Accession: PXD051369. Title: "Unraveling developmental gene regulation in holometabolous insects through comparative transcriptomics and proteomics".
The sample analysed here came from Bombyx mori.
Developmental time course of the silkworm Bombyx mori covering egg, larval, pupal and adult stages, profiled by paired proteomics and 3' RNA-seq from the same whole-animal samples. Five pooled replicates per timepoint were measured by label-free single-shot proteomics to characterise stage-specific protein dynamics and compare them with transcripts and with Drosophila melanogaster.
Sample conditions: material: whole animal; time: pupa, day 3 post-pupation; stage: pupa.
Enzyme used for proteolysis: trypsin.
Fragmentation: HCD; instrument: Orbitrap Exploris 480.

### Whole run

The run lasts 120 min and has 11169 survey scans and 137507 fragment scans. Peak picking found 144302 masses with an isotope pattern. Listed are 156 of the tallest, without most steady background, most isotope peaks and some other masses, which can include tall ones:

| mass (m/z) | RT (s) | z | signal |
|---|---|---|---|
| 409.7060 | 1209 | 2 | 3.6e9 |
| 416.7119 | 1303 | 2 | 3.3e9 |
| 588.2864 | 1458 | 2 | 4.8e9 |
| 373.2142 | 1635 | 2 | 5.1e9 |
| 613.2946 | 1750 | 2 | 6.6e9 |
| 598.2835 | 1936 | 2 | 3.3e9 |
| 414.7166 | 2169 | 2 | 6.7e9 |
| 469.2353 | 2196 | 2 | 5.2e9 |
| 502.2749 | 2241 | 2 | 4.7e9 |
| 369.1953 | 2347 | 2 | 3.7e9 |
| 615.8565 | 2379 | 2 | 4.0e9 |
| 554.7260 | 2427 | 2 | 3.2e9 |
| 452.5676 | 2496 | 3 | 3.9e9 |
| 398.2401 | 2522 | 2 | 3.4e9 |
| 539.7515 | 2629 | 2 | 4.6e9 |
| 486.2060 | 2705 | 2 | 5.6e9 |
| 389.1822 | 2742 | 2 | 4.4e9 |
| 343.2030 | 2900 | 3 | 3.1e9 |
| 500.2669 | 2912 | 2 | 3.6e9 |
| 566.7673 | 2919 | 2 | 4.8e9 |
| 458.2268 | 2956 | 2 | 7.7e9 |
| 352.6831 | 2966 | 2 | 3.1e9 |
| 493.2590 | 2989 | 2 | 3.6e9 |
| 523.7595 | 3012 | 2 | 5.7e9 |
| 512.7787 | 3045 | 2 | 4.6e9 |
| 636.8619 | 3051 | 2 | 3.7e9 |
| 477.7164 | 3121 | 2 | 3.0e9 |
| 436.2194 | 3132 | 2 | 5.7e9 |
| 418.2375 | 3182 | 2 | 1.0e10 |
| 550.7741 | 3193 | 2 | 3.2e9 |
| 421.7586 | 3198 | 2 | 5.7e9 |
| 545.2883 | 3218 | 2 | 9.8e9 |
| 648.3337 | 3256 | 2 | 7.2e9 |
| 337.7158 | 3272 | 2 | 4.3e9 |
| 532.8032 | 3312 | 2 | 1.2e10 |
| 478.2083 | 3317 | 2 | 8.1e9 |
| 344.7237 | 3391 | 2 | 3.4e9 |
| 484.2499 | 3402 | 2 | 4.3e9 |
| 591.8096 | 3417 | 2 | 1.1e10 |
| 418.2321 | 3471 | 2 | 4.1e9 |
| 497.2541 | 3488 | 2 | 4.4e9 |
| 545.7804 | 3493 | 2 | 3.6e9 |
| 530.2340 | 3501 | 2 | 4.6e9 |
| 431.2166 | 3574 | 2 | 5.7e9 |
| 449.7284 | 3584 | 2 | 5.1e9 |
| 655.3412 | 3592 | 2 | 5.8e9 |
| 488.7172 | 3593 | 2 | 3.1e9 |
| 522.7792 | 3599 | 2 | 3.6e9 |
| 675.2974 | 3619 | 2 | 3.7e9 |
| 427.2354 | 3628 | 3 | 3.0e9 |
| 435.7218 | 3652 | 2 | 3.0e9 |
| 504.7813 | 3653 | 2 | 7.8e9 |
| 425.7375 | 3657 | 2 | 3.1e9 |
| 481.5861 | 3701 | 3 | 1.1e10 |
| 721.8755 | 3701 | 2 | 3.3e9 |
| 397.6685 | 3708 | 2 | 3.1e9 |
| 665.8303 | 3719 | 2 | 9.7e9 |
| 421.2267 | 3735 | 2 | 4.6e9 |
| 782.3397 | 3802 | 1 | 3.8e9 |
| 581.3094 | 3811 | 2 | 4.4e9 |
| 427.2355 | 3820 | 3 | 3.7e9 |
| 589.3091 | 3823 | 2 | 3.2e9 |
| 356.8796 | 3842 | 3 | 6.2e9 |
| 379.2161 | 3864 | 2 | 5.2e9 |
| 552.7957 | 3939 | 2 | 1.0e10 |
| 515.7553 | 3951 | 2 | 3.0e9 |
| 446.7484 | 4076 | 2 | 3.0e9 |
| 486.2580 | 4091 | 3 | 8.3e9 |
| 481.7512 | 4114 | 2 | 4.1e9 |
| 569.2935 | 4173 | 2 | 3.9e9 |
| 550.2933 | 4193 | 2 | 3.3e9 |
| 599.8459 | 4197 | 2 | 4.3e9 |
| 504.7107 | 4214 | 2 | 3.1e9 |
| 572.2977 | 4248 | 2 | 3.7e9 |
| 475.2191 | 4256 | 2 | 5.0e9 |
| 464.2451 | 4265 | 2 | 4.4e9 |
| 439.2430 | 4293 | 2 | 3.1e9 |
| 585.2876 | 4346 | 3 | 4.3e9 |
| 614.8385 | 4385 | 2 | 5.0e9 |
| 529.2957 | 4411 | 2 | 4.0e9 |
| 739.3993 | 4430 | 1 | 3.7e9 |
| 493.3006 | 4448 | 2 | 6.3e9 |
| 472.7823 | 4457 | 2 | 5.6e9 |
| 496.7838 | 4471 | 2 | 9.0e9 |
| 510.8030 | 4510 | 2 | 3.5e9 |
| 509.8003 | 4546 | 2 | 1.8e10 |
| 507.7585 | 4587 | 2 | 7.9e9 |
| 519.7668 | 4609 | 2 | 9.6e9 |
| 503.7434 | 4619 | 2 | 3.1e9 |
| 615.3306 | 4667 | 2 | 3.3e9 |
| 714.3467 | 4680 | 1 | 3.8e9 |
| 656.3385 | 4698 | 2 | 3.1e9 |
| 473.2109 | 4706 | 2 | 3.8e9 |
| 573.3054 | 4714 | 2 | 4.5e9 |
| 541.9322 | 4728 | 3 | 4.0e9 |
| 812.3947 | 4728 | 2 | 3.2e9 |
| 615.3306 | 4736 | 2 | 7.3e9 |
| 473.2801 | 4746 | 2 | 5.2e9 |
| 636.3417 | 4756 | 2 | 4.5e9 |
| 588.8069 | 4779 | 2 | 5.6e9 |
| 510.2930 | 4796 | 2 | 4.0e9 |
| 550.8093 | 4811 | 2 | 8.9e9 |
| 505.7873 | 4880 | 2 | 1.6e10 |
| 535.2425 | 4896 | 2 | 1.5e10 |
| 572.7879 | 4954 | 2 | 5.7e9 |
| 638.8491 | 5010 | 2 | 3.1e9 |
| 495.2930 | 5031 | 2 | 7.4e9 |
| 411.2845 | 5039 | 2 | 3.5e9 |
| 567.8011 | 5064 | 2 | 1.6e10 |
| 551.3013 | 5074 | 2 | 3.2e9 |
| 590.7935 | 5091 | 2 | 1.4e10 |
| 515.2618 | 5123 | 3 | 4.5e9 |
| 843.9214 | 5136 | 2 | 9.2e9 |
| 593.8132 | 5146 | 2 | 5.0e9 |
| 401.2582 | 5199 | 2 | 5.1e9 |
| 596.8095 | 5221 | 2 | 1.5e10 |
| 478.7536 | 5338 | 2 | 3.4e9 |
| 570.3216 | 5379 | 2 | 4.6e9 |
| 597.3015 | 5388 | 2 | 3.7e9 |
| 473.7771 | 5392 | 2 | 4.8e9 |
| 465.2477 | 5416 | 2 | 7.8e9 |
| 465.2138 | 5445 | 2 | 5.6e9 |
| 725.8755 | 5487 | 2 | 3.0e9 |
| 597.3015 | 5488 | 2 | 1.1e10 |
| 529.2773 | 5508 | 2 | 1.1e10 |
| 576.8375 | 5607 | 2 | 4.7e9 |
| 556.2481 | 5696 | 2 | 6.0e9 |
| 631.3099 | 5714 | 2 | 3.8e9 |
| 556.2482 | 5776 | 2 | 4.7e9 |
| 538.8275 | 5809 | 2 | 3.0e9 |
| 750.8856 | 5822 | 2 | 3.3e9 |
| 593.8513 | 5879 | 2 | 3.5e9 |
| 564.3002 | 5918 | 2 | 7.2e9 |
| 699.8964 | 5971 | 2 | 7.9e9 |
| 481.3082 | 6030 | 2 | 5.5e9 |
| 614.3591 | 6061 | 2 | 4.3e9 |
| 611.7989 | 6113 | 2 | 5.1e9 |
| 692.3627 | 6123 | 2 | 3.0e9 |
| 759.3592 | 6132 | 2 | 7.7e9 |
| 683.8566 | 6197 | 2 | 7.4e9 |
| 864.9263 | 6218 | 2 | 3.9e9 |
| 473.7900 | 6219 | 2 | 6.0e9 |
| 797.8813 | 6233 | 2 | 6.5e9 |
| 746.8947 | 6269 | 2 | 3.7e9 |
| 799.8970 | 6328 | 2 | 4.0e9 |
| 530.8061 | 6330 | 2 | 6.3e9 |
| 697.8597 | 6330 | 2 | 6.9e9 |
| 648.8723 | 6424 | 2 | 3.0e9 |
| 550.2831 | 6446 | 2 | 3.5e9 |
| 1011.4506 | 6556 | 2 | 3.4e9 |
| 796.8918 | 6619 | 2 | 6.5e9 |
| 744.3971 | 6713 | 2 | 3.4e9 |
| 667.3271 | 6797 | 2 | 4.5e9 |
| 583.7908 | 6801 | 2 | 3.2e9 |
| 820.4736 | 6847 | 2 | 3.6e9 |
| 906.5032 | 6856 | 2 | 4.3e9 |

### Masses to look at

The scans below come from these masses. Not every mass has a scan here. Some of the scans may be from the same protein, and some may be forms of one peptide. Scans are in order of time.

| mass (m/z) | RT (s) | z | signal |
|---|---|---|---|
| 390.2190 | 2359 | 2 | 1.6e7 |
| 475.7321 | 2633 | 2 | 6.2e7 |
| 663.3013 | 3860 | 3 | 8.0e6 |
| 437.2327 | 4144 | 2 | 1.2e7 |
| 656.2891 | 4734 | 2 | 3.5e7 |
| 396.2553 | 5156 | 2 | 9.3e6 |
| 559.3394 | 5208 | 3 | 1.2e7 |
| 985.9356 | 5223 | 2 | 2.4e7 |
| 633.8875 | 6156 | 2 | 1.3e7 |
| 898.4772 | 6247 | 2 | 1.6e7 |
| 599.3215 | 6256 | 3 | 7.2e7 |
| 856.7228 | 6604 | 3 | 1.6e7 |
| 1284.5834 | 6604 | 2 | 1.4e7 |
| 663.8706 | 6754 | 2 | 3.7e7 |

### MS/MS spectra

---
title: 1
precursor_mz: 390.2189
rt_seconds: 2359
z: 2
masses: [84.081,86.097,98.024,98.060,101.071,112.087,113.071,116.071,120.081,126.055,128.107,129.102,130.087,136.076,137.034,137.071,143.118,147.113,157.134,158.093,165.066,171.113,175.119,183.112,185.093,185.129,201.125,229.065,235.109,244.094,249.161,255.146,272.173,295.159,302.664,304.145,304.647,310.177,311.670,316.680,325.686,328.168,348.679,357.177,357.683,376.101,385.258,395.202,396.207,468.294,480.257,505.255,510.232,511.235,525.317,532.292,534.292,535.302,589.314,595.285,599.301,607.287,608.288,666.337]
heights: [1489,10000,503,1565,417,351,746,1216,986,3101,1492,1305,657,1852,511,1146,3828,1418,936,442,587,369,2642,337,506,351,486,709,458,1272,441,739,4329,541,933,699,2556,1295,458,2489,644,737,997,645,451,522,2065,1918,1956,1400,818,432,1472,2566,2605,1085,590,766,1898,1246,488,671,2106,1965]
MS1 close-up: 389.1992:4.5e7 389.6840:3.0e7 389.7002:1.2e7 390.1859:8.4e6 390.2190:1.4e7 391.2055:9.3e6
Matched peaks: {"84.081": "Imm-K-NH3", "86.097": "Imm-L/I", "129.102": "y1-H2O", "130.087": "y1-NH3", "136.076": "Imm-Y", "147.113": "y1", "157.134": "a2", "185.129": "b2", "244.094": "int. AGD", "310.177": "y2", "357.177": "b4"}
Leading candidate: IAGDIYK
Reliability: probable
Protein: Uncharacterized protein (A0A8R2C689)

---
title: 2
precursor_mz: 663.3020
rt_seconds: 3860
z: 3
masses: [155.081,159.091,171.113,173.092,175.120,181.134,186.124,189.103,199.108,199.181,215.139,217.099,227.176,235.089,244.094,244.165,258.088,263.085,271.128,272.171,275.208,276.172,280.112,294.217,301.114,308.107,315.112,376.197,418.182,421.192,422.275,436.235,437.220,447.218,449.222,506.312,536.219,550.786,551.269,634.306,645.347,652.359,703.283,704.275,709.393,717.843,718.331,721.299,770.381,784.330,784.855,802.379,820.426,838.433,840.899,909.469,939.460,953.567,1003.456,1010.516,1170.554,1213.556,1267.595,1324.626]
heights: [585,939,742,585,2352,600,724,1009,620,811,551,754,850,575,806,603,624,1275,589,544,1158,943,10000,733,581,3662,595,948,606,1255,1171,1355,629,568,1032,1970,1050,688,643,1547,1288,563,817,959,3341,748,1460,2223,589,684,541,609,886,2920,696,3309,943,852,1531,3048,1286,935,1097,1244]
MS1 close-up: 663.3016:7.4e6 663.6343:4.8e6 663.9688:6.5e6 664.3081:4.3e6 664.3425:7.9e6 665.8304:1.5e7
Matched peaks: {"155.081": "int. GP", "173.092": "int. TA", "244.094": "int. DQ", "275.208": "y2", "276.172": "int. FK", "280.112": "a2", "301.114": "int. DQG", "308.107": "b2", "315.112": "int. GPC[Carbamidomethyl]", "421.192": "b3", "422.275": "y3", "536.219": "b4", "634.306": "y11(2+)", "652.359": "y5", "703.283": "b6-H2O", "704.275": "b6-NH3", "709.393": "y6", "717.843": "y13-H2O(2+)", "718.331": "y13-NH3(2+)", "721.299": "b6", "820.426": "y7-H2O", "838.433": "y7", "840.899": "y15(2+)", "909.469": "y8", "1010.516": "y9", "1170.554": "y10", "1267.595": "y11", "1324.626": "y12"}
Leading candidate: C[Carbamidomethyl]FLDQGPC[Carbamidomethyl]TAEGTEFKK
Reliability: confident
Protein: Chemosensory protein 8 (692620, Q3LB97)

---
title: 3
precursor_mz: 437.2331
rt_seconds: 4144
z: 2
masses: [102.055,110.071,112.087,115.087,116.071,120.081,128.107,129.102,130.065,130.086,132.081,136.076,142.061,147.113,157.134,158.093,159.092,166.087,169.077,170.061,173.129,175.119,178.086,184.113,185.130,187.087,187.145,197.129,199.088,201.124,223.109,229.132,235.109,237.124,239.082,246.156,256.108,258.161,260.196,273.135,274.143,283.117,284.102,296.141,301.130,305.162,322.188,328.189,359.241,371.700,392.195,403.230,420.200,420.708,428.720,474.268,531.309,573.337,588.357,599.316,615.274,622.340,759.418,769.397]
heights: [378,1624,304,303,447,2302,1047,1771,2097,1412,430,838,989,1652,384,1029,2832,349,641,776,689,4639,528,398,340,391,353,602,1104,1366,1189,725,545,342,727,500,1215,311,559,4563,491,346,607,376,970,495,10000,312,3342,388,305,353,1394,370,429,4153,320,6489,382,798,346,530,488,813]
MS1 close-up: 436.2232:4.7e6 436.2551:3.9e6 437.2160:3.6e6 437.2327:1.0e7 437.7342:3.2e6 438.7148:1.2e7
Matched peaks: {"112.087": "Imm-R-NH3", "157.134": "int. LA-CO", "158.093": "y1-NH3", "159.092": "Imm-W", "175.119": "y1", "185.130": "int. LA", "229.132": "y2-NH3", "246.156": "y2", "273.135": "a2", "283.117": "b2-H2O", "284.102": "b2-NH3", "301.130": "b2", "328.189": "int. VDL", "359.241": "y3", "371.700": "y6-NH3(2+)", "428.720": "p-NH3(2+)", "474.268": "y4", "573.337": "y5", "759.418": "y6"}
Leading candidate: NWVDLAR
Reliability: confident
Protein: tRNA (uracil(54)-C(5))-methyltransferase (A0A8R1WNR0)

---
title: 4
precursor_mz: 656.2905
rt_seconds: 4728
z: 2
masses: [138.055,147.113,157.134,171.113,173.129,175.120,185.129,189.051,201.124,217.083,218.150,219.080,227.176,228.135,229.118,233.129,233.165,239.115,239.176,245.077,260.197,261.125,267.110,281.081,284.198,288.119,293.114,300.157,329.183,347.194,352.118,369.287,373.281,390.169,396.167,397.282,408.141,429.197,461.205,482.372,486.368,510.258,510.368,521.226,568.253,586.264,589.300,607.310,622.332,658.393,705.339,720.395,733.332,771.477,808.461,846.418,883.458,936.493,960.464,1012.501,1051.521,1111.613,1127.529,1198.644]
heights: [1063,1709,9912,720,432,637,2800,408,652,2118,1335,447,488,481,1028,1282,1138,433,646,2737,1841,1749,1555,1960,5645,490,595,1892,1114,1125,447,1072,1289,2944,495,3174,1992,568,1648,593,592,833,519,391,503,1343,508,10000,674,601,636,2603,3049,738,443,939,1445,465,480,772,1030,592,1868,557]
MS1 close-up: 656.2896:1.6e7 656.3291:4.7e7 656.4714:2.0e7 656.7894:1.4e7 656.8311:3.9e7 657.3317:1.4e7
Matched peaks: {"217.083": "y2-CH4SO", "239.115": "a2", "267.110": "b2", "281.081": "y2", "288.119": "y3-CH4SO", "352.118": "y3", "396.167": "b3-H2O", "568.253": "b5-H2O", "586.264": "b5", "705.339": "a6", "733.332": "b6", "846.418": "b7", "960.464": "b8"}
Leading candidate: HEFTAFINAM[Oxidation]D
Reliability: probable
Protein: Chemosensory protein 8 (692620, Q3LB97)
Probably co-isolated: ALDEYLPYEAK [z=2] - y1 147.113, b2 185.129, y2 218.150, b3 300.157, y3 347.194, b4 429.197, y4 510.258, y5 607.310, y6 720.395, y7 883.458, y8 1012.501, y9 1127.529

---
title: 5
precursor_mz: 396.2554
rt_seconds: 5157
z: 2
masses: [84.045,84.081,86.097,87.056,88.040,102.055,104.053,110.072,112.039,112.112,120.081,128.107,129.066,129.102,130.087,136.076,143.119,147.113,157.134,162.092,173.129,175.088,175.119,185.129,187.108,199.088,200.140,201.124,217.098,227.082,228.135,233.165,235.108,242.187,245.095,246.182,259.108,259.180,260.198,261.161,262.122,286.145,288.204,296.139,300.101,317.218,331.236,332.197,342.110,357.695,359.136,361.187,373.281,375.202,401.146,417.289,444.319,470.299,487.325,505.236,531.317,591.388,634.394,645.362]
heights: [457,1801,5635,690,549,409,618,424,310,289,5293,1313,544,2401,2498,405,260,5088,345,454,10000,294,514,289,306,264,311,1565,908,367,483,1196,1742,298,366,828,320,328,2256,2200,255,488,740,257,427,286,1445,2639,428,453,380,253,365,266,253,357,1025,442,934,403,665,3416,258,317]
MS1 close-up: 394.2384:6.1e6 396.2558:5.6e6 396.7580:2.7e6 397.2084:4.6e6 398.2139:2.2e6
Matched peaks: {"84.081": "Imm-K-NH3", "86.097": "Imm-L/I", "120.081": "Imm-F", "129.102": "y1-H2O", "130.087": "y1-NH3", "147.113": "y1", "157.134": "int. LA-CO", "173.129": "a2", "185.129": "int. LA", "201.124": "b2", "233.165": "int. LF-CO", "242.187": "y2-H2O", "260.198": "y2", "261.161": "int. LF", "331.236": "y3", "332.197": "int. FLA", "444.319": "y4", "591.388": "y5"}
Leading candidate: SLFLAIK
Reliability: confident
Protein: Small ribosomal subunit protein uS7 domain-containing protein (A0A8R1WKA8)

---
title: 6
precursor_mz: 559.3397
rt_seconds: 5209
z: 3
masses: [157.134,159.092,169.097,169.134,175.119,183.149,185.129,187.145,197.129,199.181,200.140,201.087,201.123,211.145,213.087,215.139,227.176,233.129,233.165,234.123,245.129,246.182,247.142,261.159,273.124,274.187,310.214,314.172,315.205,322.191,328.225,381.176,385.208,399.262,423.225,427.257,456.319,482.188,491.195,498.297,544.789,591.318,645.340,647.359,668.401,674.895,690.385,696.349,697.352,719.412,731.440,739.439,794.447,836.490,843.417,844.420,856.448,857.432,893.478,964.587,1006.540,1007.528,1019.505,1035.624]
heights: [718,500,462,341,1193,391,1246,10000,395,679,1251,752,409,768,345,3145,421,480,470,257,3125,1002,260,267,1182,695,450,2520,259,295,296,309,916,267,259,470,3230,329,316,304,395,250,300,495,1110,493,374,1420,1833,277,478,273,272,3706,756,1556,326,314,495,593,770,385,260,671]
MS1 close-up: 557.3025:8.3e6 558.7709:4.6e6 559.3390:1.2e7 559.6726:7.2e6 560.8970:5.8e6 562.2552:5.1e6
Matched peaks: {"157.134": "int. IA-CO", "169.097": "int. PA", "183.149": "int. PL-CO", "185.129": "int. IA", "187.145": "a2", "197.129": "b2-H2O", "199.181": "int. LI-CO", "200.140": "int. AK", "201.087": "int. AE", "211.145": "int. PL", "213.087": "int. PD", "215.139": "b2", "227.176": "int. LI", "246.182": "y2", "310.214": "b3-H2O", "314.172": "int. IAE", "328.225": "b3", "381.176": "int. PAPD", "385.208": "int. AEIA", "399.262": "b4", "423.225": "int. PDPL", "427.257": "int. LIAE", "456.319": "y4", "591.318": "int. PAPDPL", "668.401": "y6", "674.895": "y13(2+)", "731.440": "y14(2+)", "739.439": "y7", "836.490": "y8", "964.587": "y9", "1035.624": "y10"}
Leading candidate: TLIAEIAKPAPDPLVK
Reliability: confident
Protein: tRNA (uracil(54)-C(5))-methyltransferase (A0A8R1WNR0)

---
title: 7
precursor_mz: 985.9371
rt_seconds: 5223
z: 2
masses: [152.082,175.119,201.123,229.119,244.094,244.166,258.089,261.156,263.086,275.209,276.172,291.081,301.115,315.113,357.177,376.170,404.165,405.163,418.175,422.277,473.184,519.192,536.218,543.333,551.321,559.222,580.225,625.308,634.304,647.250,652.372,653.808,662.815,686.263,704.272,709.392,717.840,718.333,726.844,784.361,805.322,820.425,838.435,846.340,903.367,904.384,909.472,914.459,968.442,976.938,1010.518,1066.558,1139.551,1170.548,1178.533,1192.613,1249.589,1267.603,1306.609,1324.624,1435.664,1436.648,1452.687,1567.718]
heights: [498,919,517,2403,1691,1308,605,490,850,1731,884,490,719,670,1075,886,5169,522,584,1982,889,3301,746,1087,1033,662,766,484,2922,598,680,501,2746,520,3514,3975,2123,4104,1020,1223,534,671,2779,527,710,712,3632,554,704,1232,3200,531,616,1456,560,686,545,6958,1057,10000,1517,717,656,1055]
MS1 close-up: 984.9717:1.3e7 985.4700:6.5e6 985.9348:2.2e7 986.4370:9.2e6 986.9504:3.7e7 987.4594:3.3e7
Against scan 2, the neutral mass is about 17.02 Da lighter. The peaks in common include that scan's y6, y7, y8, y9, y10, y11, y11(2+) and y12. Moved by the same mass: that scan's b2 to 291.081, b3 to 404.165, b4 to 519.192, b6 to 704.272.
Matched peaks: {"201.123": "int. LD-CO", "229.119": "int. LD", "244.094": "int. DQ", "263.086": "a2", "275.209": "y2", "276.172": "int. FK", "291.081": "b2", "301.115": "int. DQG", "315.113": "int. GPC[Carbamidomethyl]", "357.177": "int. LDQ", "376.170": "a3", "404.165": "b3", "422.277": "y3", "519.192": "b4", "551.321": "y4", "559.222": "int. PC[Carbamidomethyl]TAE", "634.304": "y11(2+)", "647.250": "b5", "652.372": "y5", "653.808": "y12-H2O(2+)", "662.815": "y12(2+)", "686.263": "b6-H2O", "704.272": "b6", "709.392": "y6", "717.840": "y13-H2O(2+)", "718.333": "y13-NH3(2+)", "726.844": "y13(2+)", "784.361": "y14(2+)", "820.425": "y7-H2O", "838.435": "y7", "909.472": "y8", "976.938": "p-H2O(2+)", "1010.518": "y9", "1170.548": "y10", "1249.589": "y11-H2O", "1267.603": "y11", "1306.609": "y12-H2O", "1324.624": "y12", "1435.664": "y13-NH3", "1452.687": "y13", "1567.718": "y14"}
Leading candidate: C[Pyro-carbamidomethyl]FLDQGPC[Carbamidomethyl]TAEGTEFKK
Reliability: likely
Protein: Chemosensory protein 8 (692620, Q3LB97), if the peptide is right

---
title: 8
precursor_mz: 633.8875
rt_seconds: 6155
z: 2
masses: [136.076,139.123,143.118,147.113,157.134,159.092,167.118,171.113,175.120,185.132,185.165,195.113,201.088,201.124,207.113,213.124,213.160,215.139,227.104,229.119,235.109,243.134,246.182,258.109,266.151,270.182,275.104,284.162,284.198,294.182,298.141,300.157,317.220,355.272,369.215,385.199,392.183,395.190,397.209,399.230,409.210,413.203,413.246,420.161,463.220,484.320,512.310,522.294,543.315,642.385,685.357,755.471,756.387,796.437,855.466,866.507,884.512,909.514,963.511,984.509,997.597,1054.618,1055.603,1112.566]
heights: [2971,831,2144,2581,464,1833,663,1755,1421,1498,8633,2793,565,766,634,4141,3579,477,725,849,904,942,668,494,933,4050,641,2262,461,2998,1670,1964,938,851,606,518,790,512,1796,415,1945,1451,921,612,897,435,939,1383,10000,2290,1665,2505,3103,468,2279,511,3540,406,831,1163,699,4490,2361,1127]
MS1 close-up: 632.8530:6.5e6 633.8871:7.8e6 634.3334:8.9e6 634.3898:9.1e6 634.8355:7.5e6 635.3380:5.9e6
Matched peaks: {"143.118": "int. LG-CO", "147.113": "y1", "171.113": "int. LG", "185.165": "a2", "201.088": "int. EA", "213.160": "b2", "215.139": "int. LE-CO", "227.104": "int. PE", "243.134": "int. LE", "246.182": "y2", "270.182": "b3", "284.198": "int. LGL", "298.141": "int. PEA", "300.157": "int. GLE", "317.220": "y3", "397.209": "int. VPEA", "512.310": "b5", "543.315": "y5", "642.385": "y6", "755.471": "y7", "866.507": "y8-H2O", "884.512": "y8", "997.597": "y9", "1054.618": "y10"}
Leading candidate: VLGLELVPEAVK
Reliability: confident
Protein: tRNA (uracil(54)-C(5))-methyltransferase (A0A8R1WNR0)

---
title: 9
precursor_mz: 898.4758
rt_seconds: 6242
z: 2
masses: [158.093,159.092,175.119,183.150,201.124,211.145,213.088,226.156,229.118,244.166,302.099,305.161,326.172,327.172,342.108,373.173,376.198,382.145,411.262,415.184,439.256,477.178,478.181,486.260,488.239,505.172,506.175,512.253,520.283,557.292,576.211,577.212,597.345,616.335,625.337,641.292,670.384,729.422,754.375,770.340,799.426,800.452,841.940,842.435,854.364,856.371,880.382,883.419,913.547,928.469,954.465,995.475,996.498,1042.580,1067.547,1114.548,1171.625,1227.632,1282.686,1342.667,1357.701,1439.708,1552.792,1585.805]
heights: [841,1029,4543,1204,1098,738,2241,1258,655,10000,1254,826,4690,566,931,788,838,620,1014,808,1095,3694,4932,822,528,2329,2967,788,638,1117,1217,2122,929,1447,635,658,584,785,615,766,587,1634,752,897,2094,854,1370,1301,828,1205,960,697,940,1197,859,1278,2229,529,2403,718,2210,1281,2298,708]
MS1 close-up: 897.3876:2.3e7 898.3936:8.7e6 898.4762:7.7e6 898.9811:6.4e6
Matched peaks: {"159.092": "Imm-W", "183.150": "a2", "211.145": "b2", "226.156": "y2-H2O", "244.166": "y2", "326.172": "b3", "373.173": "int. KED", "411.262": "a4", "439.256": "b4", "486.260": "int. IKED", "488.239": "y4", "512.253": "int. PDLW", "597.345": "a5", "616.335": "y5", "625.337": "b5", "641.292": "int. PDLWE", "729.422": "y6", "754.375": "b6", "770.340": "int. PDLWEE", "800.452": "y7", "841.940": "y14(2+)", "842.435": "y14(2+) isotope", "883.419": "b7", "913.547": "y8", "996.498": "b8", "1042.580": "y9", "1067.547": "b9", "1171.625": "y10", "1357.701": "y11", "1552.792": "b13", "1585.805": "y13"}
Leading candidate: LPDLWEELAIKEDPK
Reliability: confident
Protein: Chemosensory protein 8 (692620, Q3LB97)

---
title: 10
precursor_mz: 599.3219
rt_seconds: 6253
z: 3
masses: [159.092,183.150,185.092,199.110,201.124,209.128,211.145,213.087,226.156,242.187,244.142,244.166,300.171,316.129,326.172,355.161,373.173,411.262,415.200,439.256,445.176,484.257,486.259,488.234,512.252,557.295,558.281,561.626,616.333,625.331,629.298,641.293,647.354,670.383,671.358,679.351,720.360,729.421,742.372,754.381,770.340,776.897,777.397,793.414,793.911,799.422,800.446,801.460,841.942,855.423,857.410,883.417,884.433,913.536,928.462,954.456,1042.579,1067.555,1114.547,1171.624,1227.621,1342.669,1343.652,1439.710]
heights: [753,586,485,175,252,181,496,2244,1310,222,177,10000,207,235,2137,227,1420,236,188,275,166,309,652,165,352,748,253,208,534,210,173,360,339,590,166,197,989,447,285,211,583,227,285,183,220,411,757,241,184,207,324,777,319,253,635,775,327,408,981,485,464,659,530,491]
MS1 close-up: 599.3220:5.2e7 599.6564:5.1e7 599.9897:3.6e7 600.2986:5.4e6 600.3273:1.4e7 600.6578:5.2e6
Same neutral mass as scan 9, in a different charge state and at about the same time. Recurring here: that scan's y4, y5, y6, y7, y8, y9, y10 and y14(2+).
Matched peaks: {"159.092": "Imm-W", "183.150": "a2", "185.092": "int. PD-CO", "211.145": "b2", "213.087": "int. PD", "226.156": "y2-H2O", "242.187": "int. IK", "244.166": "y2", "300.171": "int. LW", "316.129": "int. WE", "326.172": "b3", "355.161": "int. KED-H2O", "373.173": "int. KED", "411.262": "a4", "415.200": "int. DLW", "439.256": "b4", "445.176": "int. WEE", "486.259": "int. IKED", "488.234": "y4", "512.252": "int. PDLW", "561.626": "y14(3+)", "616.333": "y5", "625.331": "b5", "641.293": "int. PDLWE", "679.351": "y11(2+)", "729.421": "y6", "754.381": "b6", "770.340": "int. PDLWEE", "776.897": "b13(2+)", "777.397": "b13(2+) isotope", "793.414": "y13(2+)", "793.911": "y13(2+) isotope", "800.446": "y7", "841.942": "y14(2+)", "855.423": "a7", "883.417": "b7", "913.536": "y8", "1042.579": "y9", "1067.555": "b9", "1171.624": "y10"}
Leading candidate: LPDLWEELAIKEDPK
Reliability: confident
Protein: Chemosensory protein 8 (692620, Q3LB97)

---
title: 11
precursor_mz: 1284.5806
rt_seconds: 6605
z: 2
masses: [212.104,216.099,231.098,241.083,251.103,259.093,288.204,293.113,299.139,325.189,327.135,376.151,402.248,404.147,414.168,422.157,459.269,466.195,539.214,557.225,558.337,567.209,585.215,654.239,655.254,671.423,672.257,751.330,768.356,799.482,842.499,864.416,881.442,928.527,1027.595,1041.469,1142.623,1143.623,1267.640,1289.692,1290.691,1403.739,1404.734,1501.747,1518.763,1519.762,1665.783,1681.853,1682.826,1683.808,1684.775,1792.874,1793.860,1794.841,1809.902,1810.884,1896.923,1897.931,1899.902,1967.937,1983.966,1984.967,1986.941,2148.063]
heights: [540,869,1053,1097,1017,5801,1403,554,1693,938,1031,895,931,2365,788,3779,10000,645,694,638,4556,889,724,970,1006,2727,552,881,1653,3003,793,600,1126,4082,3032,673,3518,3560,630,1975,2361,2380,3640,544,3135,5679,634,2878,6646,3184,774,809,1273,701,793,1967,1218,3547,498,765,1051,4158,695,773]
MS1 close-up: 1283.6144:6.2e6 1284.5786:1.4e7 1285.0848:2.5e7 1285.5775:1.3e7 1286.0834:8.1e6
Matched peaks: {"216.099": "int. SQ", "231.098": "a2", "241.083": "b2-H2O", "251.103": "int. YS", "259.093": "b2", "288.204": "y2", "293.113": "int. EY", "299.139": "int. YY-CO", "327.135": "int. YY", "402.248": "y3", "404.147": "b3-H2O", "414.168": "int. YYS", "422.157": "b3", "459.269": "y4", "466.195": "int. YSSQ", "557.225": "a4", "558.337": "y5", "567.209": "b4-H2O", "585.215": "b4", "654.239": "b5-H2O", "671.423": "y6", "672.257": "b5", "799.482": "y7", "928.527": "y8", "1027.595": "y9", "1142.623": "y10", "1143.623": "y10 isotope", "1289.692": "y11", "1290.691": "y11 isotope", "1403.739": "y12", "1404.734": "y12 isotope", "1501.747": "y13-NH3", "1518.763": "y13", "1519.762": "y13 isotope", "1792.874": "y15-NH3", "1809.902": "y15", "1896.923": "y16", "1983.966": "y17"}
Leading candidate: EEYYSSQYDNFDVEQLVGNLR
Reliability: confident
Protein: Chemosensory protein 8 (692620, Q3LB97)

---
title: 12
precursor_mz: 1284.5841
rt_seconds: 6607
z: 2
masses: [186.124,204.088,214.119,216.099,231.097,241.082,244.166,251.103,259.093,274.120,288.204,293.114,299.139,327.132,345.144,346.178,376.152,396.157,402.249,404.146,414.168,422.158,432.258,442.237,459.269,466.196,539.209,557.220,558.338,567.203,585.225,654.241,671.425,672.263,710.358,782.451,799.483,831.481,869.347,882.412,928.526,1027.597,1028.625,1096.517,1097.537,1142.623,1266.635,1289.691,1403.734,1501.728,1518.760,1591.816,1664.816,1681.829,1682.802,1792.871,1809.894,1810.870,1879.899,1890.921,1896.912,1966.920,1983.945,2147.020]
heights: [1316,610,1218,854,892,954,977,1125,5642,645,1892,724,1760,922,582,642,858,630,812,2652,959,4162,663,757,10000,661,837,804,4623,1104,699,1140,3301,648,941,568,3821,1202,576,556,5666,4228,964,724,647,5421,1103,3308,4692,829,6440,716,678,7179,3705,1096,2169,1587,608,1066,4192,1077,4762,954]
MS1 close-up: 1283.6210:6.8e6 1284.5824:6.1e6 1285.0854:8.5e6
Same precursor as scan 11 and at about the same time. Recurring here: that scan's y9, y10, y11, y12, y13, y15, y16 and y17.
Matched peaks: {"216.099": "int. SQ", "231.097": "a2", "241.082": "b2-H2O", "251.103": "int. YS", "259.093": "b2", "288.204": "y2", "293.114": "int. EY", "396.157": "int. YYS-H2O", "402.249": "y3", "404.146": "b3-H2O", "414.168": "int. YYS", "422.158": "b3", "459.269": "y4", "466.196": "int. YSSQ", "558.338": "y5", "585.225": "b4", "654.241": "b5-H2O", "671.425": "y6", "782.451": "y7-NH3", "799.483": "y7", "928.526": "y8", "1027.597": "y9", "1142.623": "y10", "1289.691": "y11", "1403.734": "y12", "1501.728": "y13-NH3", "1518.760": "y13", "1664.816": "y14-NH3", "1681.829": "y14", "1792.871": "y15-NH3", "1809.894": "y15", "1879.899": "y16-NH3", "1896.912": "y16", "1966.920": "y17-NH3", "1983.945": "y17", "2147.020": "y18"}
Leading candidate: EEYYSSQYDNFDVEQLVGNLR
Reliability: confident
Protein: Chemosensory protein 8 (692620, Q3LB97)

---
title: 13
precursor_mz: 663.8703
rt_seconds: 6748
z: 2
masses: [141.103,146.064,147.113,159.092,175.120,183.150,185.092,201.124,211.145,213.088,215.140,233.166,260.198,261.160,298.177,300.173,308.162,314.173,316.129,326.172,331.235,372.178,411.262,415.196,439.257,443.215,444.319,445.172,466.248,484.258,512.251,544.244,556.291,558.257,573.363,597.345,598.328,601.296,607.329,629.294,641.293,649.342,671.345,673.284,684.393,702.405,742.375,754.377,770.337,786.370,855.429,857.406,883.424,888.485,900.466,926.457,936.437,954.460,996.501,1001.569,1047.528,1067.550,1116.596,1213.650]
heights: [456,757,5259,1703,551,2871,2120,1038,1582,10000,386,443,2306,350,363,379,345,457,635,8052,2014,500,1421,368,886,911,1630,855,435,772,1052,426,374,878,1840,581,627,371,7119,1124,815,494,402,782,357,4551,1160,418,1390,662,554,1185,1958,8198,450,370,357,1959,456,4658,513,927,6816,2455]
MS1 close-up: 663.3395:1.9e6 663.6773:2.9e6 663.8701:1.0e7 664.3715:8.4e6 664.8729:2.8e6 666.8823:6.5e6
Against scan 9, the neutral mass is about 469.21 Da lighter. Shared peaks include scan 9's b2, b3, b4, b6, b7, b8 and b9. Moved by the same mass: scan 9's y7 to 331.235 (y3 here), y9 to 573.363 (y5 here), y10 to 702.405 (y6 here), y11 to 888.485 (y7 here), y13 to 1116.596 (y9 here).
Matched peaks: {"147.113": "y1", "159.092": "Imm-W", "183.150": "a2", "185.092": "int. PD-CO", "211.145": "b2", "213.088": "int. PD", "260.198": "y2", "298.177": "a3", "300.173": "int. LW", "308.162": "b3-H2O", "314.173": "int. ELA", "316.129": "int. WE", "326.172": "b3", "331.235": "y3", "372.178": "int. EEL", "411.262": "a4", "415.196": "int. DLW", "439.257": "b4", "443.215": "int. EELA", "444.319": "y4", "445.172": "int. WEE", "512.251": "int. PDLW", "544.244": "int. DLWE", "558.257": "int. LWEE", "573.363": "y5", "598.328": "y10-H2O(2+)", "607.329": "y10(2+)", "641.293": "int. PDLWE", "684.393": "y6-H2O", "702.405": "y6", "754.377": "b6", "770.337": "int. PDLWEE", "855.429": "a7", "883.424": "b7", "888.485": "y7", "996.501": "b8", "1001.569": "y8", "1067.550": "b9", "1116.596": "y9", "1213.650": "y10"}
Leading candidate: LPDLWEELAIK
Reliability: confident
Protein: Chemosensory protein 8 (692620, Q3LB97)

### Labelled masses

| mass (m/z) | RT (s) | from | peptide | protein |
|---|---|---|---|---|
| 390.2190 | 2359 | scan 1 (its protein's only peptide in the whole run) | IAGDIYK | Uncharacterized protein (A0A8R2C689) (rests on one peptide) |
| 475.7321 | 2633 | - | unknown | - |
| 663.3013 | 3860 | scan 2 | C[Carbamidomethyl]FLDQGPC[Carbamidomethyl]TAEGTEFKK | Chemosensory protein 8 (Q3LB97) |
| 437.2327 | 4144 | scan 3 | NWVDLAR | tRNA (uracil(54)-C(5))-methyltransferase (A0A8R1WNR0) |
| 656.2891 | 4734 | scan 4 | HEFTAFINAM[Oxidation]D | Chemosensory protein 8 (Q3LB97) |
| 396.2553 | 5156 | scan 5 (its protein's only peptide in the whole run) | SLFLAIK | Small ribosomal subunit protein uS7 domain-containing protein (A0A8R1WKA8) (rests on one peptide) |
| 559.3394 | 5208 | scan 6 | TLIAEIAKPAPDPLVK | tRNA (uracil(54)-C(5))-methyltransferase (A0A8R1WNR0) |
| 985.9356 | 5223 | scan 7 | C[Pyro-carbamidomethyl]FLDQGPC[Carbamidomethyl]TAEGTEFKK (uncertain) | Chemosensory protein 8 (Q3LB97), if the peptide is right |
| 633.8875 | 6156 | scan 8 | VLGLELVPEAVK | tRNA (uracil(54)-C(5))-methyltransferase (A0A8R1WNR0) |
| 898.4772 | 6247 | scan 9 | LPDLWEELAIKEDPK | Chemosensory protein 8 (Q3LB97) |
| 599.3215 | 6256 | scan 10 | LPDLWEELAIKEDPK | Chemosensory protein 8 (Q3LB97) |
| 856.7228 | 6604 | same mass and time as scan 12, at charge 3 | EEYYSSQYDNFDVEQLVGNLR | Chemosensory protein 8 (Q3LB97) |
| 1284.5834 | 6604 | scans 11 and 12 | EEYYSSQYDNFDVEQLVGNLR | Chemosensory protein 8 (Q3LB97) |
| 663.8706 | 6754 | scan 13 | LPDLWEELAIK | Chemosensory protein 8 (Q3LB97) |

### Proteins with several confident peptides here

- Scans 2, 4, 9, 10, 11, 12 and 13: 5 peptides of Chemosensory protein 8 (692620, Q3LB97). These scans cover residues 19-39, 47-63, 95-109 and 114-124 of its 124 residues. Scan 7 may belong here too.
- Scans 3, 6 and 8: 3 peptides of tRNA (uracil(54)-C(5))-methyltransferase (A0A8R1WNR0). These scans cover residues 105-120, 432-443 and 521-527 of its 592 residues.